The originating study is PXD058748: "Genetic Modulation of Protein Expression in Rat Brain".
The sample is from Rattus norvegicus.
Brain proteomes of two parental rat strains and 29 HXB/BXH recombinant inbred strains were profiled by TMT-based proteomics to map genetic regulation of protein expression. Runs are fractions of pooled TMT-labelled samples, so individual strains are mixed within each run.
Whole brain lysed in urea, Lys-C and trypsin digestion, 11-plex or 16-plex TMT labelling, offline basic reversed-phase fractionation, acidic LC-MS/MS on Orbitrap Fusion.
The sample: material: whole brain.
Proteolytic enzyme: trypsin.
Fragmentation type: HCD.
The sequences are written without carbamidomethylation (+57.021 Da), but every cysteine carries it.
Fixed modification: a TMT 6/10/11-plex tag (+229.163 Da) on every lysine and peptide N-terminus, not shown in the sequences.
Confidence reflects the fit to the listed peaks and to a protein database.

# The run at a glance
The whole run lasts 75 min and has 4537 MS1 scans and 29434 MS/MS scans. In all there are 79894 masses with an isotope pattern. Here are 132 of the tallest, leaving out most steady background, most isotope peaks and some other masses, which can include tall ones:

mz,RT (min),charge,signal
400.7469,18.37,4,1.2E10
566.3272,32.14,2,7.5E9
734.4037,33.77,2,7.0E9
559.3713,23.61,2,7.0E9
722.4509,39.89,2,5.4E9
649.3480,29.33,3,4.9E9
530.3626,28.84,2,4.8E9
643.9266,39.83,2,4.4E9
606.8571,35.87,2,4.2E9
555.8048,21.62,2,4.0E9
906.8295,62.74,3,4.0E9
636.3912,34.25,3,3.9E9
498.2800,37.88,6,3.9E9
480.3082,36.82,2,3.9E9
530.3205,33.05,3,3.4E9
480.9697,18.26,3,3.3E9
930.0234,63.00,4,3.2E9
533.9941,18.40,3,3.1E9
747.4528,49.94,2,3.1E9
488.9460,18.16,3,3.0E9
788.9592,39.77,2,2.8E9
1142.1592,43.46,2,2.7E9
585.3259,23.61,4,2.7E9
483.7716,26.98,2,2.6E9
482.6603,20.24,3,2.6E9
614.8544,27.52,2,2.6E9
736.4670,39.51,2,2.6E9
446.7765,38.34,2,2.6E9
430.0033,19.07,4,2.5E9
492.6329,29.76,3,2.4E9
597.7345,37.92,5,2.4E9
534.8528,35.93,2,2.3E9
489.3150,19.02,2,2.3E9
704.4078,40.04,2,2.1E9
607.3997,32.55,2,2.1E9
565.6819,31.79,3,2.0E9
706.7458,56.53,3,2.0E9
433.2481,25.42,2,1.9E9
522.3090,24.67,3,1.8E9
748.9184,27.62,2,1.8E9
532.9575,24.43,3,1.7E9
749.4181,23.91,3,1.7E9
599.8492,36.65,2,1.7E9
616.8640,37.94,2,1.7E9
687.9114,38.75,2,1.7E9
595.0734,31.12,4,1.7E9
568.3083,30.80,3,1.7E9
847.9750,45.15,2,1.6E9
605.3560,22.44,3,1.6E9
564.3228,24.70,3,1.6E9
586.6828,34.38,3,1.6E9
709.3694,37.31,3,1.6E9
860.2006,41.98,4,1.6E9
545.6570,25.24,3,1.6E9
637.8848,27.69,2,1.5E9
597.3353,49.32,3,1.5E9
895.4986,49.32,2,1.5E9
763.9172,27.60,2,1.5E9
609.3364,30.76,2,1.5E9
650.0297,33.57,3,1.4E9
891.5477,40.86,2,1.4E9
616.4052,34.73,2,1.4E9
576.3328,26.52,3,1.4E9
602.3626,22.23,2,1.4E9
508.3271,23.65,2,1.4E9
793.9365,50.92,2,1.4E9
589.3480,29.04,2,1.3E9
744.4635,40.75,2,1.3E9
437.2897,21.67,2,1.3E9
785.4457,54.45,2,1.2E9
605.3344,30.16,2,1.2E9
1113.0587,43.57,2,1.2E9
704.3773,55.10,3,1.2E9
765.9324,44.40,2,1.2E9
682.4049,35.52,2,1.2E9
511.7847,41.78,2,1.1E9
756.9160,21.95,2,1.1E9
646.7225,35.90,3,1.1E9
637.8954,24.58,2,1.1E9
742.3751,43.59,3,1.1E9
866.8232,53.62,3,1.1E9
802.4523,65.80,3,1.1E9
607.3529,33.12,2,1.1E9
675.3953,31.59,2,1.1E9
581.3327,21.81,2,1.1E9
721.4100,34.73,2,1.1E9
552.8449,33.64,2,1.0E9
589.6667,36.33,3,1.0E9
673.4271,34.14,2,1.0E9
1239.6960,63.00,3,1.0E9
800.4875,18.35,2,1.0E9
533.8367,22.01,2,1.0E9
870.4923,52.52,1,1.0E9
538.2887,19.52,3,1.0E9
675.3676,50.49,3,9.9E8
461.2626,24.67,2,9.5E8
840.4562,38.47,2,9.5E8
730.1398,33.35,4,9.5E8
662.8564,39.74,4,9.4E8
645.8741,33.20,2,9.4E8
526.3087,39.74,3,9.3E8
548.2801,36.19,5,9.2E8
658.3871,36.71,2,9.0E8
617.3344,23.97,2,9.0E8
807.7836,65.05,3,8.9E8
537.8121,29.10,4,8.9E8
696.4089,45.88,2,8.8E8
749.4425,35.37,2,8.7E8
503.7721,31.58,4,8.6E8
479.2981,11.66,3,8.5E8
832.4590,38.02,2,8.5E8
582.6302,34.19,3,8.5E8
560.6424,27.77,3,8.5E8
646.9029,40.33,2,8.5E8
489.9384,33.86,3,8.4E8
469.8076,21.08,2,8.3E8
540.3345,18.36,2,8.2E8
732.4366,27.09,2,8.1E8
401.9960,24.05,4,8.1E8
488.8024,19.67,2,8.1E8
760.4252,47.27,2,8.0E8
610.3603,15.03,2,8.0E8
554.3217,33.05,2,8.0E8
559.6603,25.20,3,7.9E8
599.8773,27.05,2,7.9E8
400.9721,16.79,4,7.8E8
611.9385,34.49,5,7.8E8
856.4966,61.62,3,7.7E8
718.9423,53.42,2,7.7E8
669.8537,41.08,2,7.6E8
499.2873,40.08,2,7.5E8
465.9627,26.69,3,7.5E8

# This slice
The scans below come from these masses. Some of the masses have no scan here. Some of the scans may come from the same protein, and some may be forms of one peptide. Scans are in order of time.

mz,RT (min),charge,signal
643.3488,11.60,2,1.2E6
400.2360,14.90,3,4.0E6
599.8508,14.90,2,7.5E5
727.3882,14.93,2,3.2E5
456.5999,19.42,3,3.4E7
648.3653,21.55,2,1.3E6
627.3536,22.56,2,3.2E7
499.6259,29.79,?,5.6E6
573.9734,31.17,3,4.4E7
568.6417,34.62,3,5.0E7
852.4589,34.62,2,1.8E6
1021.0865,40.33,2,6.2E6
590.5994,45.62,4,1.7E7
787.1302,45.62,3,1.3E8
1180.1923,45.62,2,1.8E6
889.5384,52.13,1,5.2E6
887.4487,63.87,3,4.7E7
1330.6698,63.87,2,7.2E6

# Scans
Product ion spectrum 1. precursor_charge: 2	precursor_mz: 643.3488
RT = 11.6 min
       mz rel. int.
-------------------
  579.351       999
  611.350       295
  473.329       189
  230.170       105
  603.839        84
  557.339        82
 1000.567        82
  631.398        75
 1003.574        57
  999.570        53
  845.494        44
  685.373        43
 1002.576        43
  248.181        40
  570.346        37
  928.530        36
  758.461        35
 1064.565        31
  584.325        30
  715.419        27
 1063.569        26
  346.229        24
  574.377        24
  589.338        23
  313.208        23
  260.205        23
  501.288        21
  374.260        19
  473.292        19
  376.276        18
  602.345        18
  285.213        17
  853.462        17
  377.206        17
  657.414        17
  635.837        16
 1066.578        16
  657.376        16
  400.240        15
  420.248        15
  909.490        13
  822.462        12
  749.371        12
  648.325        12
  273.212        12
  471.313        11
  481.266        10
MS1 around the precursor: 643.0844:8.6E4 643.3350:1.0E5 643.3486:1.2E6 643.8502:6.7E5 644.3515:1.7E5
Peak annotations:
ion	m/z
cleaved tag	230.170
y1	376.276
b1	377.206
b2-CH4SO	400.240
y2	473.329
b3-CH4SO	501.288
y3	574.377
parent-CH4SO++	611.350
b4-CH4SO	648.325
y4-CH4SO	657.414
b5-CH4SO	749.371
y5-CH4SO	758.461
y5	822.462
y6-CH4SO	845.494
y6	909.490
Assignment: M[Oxidation]STM[Oxidation]TPK
Reliability: 90%

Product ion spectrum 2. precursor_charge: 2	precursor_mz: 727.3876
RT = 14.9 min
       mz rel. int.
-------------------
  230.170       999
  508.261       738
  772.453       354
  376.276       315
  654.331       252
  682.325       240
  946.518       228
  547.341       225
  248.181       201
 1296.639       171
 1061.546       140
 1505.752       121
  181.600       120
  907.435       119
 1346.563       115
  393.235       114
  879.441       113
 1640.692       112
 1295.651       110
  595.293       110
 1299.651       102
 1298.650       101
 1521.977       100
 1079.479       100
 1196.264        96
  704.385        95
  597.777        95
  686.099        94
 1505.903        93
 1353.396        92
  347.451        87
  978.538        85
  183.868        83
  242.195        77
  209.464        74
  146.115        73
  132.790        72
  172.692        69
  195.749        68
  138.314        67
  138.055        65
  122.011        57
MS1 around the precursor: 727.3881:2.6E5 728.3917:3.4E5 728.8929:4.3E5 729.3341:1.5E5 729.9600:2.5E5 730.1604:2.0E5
Peak annotations:
ion	m/z
cleaved tag	230.170
y1	376.276
b1	393.235
b2	508.261
y3	547.341
b3	595.293
a4	654.331
b4	682.325
y5	772.453
a6	879.441
b6	907.435
y7	946.518
y8	1061.546
Assignment: YDSSPQGNK
Reliability: 99%

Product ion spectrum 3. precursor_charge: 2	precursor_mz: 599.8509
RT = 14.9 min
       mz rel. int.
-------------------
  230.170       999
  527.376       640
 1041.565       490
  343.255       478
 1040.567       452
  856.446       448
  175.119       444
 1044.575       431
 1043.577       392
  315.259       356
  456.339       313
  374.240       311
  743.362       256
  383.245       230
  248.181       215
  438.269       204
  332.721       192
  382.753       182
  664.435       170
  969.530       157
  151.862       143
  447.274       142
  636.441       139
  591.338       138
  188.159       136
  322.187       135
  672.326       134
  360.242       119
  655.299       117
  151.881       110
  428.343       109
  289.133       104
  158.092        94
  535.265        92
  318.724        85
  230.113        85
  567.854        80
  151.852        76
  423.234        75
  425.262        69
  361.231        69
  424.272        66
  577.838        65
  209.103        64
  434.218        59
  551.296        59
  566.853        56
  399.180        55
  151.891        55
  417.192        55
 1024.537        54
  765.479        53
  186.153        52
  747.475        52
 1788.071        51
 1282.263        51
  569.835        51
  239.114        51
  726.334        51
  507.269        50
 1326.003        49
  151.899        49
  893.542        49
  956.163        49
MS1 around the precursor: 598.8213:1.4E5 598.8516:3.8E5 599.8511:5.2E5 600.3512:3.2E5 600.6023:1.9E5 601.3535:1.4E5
Peak annotations:
ion	m/z
y1-NH3	158.092
y1	175.119
int AH	209.103
int TQ	230.113
cleaved tag	230.170
int HT	239.114
y2-NH3	289.133
a1	315.259
int IAH	322.187
b4++	332.721
b1	343.255
b5-H2O++	374.240
b5++	383.245
y3-NH3	417.192
int IAHT	423.234
a2	428.343
y3	434.218
b6-H2O++	438.269
b6++	447.274
b2	456.339
b3	527.376
y4	535.265
parent-NH3++	591.338
a4	636.441
y5-NH3	655.299
b4	664.435
y5	672.326
y6-NH3	726.334
y6	743.362
b5-H2O	747.475
b5	765.479
y7	856.446
b6	893.542
Assignment: IIAHTQMR
Reliability: 99%

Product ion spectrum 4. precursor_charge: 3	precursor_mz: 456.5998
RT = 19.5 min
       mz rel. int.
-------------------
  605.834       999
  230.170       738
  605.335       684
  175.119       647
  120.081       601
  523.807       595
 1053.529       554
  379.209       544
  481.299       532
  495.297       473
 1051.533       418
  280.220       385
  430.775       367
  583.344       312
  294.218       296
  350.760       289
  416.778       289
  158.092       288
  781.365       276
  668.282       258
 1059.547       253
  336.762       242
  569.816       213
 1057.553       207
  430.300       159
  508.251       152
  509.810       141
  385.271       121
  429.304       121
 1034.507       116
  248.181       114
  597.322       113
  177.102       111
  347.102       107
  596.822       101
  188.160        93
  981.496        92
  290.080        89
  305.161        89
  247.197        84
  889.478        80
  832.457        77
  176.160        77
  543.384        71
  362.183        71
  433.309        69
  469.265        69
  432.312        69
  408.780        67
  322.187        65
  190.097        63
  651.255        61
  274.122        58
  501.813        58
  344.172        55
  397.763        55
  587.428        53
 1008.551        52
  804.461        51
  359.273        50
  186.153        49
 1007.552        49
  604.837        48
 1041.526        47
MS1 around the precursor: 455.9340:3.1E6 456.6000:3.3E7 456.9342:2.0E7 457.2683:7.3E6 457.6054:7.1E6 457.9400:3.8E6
Peak annotations:
ion	m/z
imm(F)	120.081
y1-NH3	158.092
y1	175.119
cleaved tag	230.170
b1++	294.218
y2-NH3	305.161
y2	322.187
int CEG	347.102
b2++	350.760
y3-NH3	362.183
y3	379.209
b3++	430.775
b4++	495.297
y4	508.251
b5++	523.807
b1	587.428
y5-NH3	651.255
y5	668.282
y6	781.365
Assignment: KICEGFR
Reliability: 99%

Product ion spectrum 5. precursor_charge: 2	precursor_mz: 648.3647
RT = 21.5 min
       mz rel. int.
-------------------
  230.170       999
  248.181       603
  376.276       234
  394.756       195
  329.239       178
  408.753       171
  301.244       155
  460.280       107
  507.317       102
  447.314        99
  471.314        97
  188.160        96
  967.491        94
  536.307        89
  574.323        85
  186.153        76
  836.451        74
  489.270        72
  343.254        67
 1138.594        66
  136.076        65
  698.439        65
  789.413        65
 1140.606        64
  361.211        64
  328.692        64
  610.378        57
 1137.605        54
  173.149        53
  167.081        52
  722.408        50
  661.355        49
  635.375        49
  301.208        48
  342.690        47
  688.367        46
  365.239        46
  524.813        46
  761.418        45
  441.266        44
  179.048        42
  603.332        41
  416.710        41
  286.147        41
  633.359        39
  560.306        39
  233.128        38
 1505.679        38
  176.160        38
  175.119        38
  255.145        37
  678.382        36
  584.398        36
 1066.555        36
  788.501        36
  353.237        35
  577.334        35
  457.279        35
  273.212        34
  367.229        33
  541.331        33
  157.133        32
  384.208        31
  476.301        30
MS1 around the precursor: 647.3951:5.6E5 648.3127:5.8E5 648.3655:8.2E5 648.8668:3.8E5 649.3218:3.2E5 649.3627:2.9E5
Peak annotations:
ion	m/z
cleaved tag	230.170
a1	301.244
b1	329.239
y1	376.276
b2	460.280
y2	507.317
b3	574.323
a4	633.359
y3	635.375
b4	661.355
y4	722.408
a5	761.418
b5	789.413
y5	836.451
y6	967.491
Assignment: VMNSQMK
Reliability: 99%

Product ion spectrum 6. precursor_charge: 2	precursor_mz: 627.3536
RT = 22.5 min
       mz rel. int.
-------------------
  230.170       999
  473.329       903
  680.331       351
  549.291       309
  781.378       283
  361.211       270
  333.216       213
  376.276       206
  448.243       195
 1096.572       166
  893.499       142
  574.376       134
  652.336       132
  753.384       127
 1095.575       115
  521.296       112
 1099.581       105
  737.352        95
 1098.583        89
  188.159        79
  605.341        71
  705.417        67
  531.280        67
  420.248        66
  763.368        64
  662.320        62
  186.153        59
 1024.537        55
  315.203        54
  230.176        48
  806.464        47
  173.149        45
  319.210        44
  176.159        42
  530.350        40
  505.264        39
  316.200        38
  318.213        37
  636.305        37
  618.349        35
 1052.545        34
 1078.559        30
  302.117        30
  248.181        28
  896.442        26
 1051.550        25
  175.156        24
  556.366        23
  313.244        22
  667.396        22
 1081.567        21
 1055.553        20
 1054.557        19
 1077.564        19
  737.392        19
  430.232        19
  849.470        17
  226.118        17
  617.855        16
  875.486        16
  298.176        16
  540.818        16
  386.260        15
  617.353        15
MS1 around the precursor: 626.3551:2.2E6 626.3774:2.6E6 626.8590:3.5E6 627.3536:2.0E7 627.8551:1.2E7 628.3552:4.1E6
Compared with scan 1, the neutral mass is about 31.99 Da lighter. Shared peaks include scan 1's y1, y2 and y3.
Peak annotations:
ion	m/z
cleaved tag	230.170
a1	333.216
b1	361.211
y1	376.276
a2	420.248
b2-H2O	430.232
b2	448.243
y2	473.329
a3	521.296
b3-H2O	531.280
b3	549.291
y3-H2O	556.366
y3	574.376
parent-H2O++	618.349
a4	652.336
b4-H2O	662.320
b4	680.331
y4	705.417
a5	753.384
b5-H2O	763.368
b5	781.378
y5	806.464
y6-H2O	875.486
y6	893.499
Assignment: MSTMTPK
Reliability: 99%

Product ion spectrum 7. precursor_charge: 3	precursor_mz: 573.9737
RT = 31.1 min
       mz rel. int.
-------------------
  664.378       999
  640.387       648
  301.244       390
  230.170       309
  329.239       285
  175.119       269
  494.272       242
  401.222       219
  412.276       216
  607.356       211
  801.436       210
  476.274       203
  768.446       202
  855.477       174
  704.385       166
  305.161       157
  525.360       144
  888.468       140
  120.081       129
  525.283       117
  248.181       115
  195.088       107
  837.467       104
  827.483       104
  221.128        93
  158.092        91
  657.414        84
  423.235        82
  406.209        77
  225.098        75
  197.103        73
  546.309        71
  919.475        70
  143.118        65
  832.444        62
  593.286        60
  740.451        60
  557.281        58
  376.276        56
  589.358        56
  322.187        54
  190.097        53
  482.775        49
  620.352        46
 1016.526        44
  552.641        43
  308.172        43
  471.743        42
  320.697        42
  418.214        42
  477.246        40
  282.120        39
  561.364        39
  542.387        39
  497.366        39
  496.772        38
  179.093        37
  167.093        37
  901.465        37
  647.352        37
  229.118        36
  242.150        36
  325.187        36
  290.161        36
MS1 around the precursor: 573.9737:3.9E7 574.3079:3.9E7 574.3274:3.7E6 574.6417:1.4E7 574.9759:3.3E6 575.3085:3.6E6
Peak annotations:
ion	m/z
imm(F)	120.081
y1-NH3	158.092
int HG-CO	167.093
y1	175.119
int HG	195.088
int SH-CO	197.103
int SH	225.098
int LD	229.118
cleaved tag	230.170
int GLA	242.150
int SHG	282.120
a1	301.244
y2-NH3	305.161
int HGL	308.172
y2	322.187
b1	329.239
y7++	401.222
y3-NH3	406.209
b2-CH4SO	412.276
y3	423.235
b2	476.274
y4-NH3	477.246
y4	494.272
b3-CH4SO	525.360
parent-CH4SO+++	552.641
b8++	557.281
a3	561.364
b3	589.358
y5	607.356
b4-CH4SO	640.387
y6-NH3	647.352
y6	664.378
b4	704.385
b5-CH4SO	768.446
y7	801.436
b5	832.444
b6-CH4SO	855.477
y8	888.468
b6-H2O	901.465
b6	919.475
y9	1016.526
Assignment: VM[Oxidation]LDQSHGLATFR
Reliability: 99%

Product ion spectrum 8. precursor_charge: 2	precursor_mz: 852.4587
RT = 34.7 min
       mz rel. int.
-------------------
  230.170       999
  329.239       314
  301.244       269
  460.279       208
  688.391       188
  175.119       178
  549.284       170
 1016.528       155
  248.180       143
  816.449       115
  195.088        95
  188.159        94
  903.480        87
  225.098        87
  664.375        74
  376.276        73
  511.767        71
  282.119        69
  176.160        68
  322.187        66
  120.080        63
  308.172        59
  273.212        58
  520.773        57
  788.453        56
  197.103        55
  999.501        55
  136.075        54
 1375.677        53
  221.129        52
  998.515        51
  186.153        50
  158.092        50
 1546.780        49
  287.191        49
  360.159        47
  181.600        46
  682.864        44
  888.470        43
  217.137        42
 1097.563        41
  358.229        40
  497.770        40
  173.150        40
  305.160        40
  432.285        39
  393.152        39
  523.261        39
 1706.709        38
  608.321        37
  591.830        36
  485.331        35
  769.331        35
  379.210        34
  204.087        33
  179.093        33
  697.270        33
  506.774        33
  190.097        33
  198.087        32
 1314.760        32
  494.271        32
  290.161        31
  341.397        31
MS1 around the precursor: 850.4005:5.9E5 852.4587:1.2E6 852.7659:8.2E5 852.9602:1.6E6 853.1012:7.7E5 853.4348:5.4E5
Against scan 7, the neutral mass is about 16.00 Da lighter. Shared peaks include scan 7's b1, y1, y2, y4, y6, y8 and y9. Shifted by that mass, divided by the ion's charge: that scan's b2 to 460.279, b4 to 688.391, b5 to 816.449, b6 to 903.480, b8++ to 549.284.
Peak annotations:
ion	m/z
imm(F)	120.080
y1-NH3	158.092
y1	175.119
int HG	195.088
int SH-CO	197.103
int SH	225.098
cleaved tag	230.170
int SHG	282.119
a1	301.244
y2-NH3	305.160
int HGL	308.172
y2	322.187
b1	329.239
int MLD	360.159
int HGLA	379.210
a2	432.285
b2	460.279
y4	494.271
b7-H2O++	511.767
b7++	520.773
b8++	549.284
y6	664.375
b11-H2O++	682.864
b4	688.391
a5	788.453
b5	816.449
y8	888.470
b6	903.480
y9-H2O	998.515
y9-NH3	999.501
y9	1016.528
b8	1097.563
y12	1375.677
Assignment: VMLDQSHGLATFR
Reliability: 99%

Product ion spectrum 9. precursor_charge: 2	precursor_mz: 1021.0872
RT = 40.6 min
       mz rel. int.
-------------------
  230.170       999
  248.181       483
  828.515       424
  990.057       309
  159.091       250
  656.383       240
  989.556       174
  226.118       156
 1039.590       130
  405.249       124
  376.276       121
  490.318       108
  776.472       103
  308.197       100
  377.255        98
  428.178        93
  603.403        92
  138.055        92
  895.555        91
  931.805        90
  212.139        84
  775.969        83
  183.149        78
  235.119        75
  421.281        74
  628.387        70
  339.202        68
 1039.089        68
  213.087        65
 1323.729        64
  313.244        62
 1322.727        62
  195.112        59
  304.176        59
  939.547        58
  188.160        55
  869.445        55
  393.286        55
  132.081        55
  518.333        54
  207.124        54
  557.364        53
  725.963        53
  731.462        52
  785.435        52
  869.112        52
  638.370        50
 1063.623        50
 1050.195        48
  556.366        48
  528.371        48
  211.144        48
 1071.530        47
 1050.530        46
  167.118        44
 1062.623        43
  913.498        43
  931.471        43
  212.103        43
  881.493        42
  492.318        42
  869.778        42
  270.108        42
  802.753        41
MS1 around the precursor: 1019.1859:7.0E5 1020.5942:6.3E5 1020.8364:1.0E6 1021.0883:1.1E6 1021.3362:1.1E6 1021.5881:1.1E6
Peak annotations:
ion	m/z
imm(W)	159.091
cleaved tag	230.170
y1	376.276
y2	490.318
y3	603.403
y5	881.493
Assignment: LRWTFNLYDINK
Reliability: 70%
Lower-ranked matches: another sequence or form (30%)

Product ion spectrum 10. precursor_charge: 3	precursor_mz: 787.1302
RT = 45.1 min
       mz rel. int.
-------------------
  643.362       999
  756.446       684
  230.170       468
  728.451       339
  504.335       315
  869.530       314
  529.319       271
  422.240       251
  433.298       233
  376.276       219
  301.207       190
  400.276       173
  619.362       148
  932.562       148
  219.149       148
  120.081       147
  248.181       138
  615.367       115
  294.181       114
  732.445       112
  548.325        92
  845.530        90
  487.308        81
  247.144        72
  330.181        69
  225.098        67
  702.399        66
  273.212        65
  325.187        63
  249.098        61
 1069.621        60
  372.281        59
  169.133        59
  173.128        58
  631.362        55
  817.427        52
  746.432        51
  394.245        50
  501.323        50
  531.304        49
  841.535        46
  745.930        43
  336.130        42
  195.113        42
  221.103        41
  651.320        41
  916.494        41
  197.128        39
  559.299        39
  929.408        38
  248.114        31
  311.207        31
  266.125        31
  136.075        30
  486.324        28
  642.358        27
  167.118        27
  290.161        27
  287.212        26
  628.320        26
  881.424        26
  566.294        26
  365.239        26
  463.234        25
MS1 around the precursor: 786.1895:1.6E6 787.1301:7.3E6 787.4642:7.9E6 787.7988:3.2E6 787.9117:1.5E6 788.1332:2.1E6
Peak annotations:
ion	m/z
int PP-CO	167.118
int PV-CO	169.133
int PP	195.113
int PV	197.128
int HS	225.098
cleaved tag	230.170
int QH	266.125
a1	273.212
int PPV	294.181
b1	301.207
int PVQ	325.187
a2	372.281
y1	376.276
b2	400.276
int PPVQ	422.240
y2-H2O	486.324
y2-NH3	487.308
a3	501.323
y2	504.335
b3	529.319
int PPVQH	559.299
a4	615.367
y3	619.362
b4	643.362
a5	728.451
y4	732.445
y11++	745.930
y11++ M+1	746.432
b5	756.446
a6	841.535
y5	845.530
b6	869.530
y6	932.562
y7	1069.621
Assignment: AVENLIPPVQHSLLDQK
Reliability: 99%

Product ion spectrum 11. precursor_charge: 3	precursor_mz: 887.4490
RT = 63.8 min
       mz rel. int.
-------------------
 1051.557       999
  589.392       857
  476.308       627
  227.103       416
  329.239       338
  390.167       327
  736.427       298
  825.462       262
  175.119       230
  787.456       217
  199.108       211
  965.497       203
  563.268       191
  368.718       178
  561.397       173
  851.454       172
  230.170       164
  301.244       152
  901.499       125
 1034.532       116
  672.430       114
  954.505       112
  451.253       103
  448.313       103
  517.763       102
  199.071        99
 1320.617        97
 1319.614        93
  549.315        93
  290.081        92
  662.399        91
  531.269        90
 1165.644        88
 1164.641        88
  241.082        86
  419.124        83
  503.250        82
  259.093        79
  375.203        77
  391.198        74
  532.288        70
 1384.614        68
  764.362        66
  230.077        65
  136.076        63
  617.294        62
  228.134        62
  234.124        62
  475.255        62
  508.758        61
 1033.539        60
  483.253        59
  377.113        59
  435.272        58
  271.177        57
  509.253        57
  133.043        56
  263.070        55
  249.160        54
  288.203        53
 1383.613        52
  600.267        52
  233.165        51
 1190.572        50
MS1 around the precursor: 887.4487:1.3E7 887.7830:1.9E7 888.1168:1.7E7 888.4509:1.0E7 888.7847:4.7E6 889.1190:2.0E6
Peak annotations:
ion	m/z
imm(C(cam))	133.043
imm(Y)	136.076
y1	175.119
int PE-CO	199.108
int PE	227.103
int LN	228.134
int DN	230.077
cleaved tag	230.170
int EE-H2O	241.082
int EE	259.093
int M[Oxidation]D	263.070
y2-NH3	271.177
y2	288.203
int CE	290.081
a1	301.244
b1	329.239
int LNF	375.203
int M[Oxidation]DN	377.113
int PEY	390.167
int YLN	391.198
int CEE	419.124
y3	435.272
a2	448.313
b2	476.308
int IPEY	503.250
y4-NH3	532.288
y4	549.315
a3	561.397
b3	589.392
int PEYLN	617.294
y5	662.399
b4-CH4SO	672.430
b4	736.427
int PEYLNF	764.362
b5-CH4SO	787.456
y6	825.462
b5	851.454
b6-CH4SO	901.499
y7	954.505
b6	965.497
y8-H2O	1033.539
y8-NH3	1034.532
y8	1051.557
y9	1164.641
y9 M+1	1165.644
b8-CH4SO	1190.572
b9-CH4SO	1319.614
b9-CH4SO M+1	1320.617
b9	1383.613
b9 M+1	1384.614
Assignment: VFIM[Oxidation]DNCEELIPEYLNFIR
Reliability: 99%

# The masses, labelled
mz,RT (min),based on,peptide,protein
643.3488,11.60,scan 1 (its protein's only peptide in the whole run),M[Oxidation]STM[Oxidation]TPK,Tmed2 (rests on one peptide)
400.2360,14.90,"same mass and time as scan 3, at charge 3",IIAHTQMR,Rpl3
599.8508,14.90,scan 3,IIAHTQMR,Rpl3
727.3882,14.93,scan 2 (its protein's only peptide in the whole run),YDSSPQGNK,Vwa5al1 (rests on one peptide)
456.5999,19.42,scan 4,KICEGFR,Atp6v0a1
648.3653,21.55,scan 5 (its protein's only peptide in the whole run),VMNSQMK,Chmp2b (rests on one peptide)
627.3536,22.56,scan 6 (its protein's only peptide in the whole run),MSTMTPK,Tmed2 (rests on one peptide)
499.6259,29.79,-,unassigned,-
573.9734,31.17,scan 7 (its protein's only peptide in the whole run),VM[Oxidation]LDQSHGLATFR,Ggact (rests on one peptide)
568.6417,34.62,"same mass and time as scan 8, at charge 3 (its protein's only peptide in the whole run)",VMLDQSHGLATFR,Ggact (rests on one peptide)
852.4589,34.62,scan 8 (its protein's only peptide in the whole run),VMLDQSHGLATFR,Ggact (rests on one peptide)
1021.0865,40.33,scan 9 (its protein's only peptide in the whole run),LRWTFNLYDINK (uncertain),"Kcnip1, if the peptide is right (rests on one peptide)"
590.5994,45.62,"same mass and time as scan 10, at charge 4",AVENLIPPVQHSLLDQK,Wdr7
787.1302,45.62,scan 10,AVENLIPPVQHSLLDQK,Wdr7
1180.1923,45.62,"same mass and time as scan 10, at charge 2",AVENLIPPVQHSLLDQK,Wdr7
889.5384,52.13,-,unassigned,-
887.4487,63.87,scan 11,VFIM[Oxidation]DNCEELIPEYLNFIR,Hsp90aa1
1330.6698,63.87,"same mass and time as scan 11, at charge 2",VFIM[Oxidation]DNCEELIPEYLNFIR,Hsp90aa1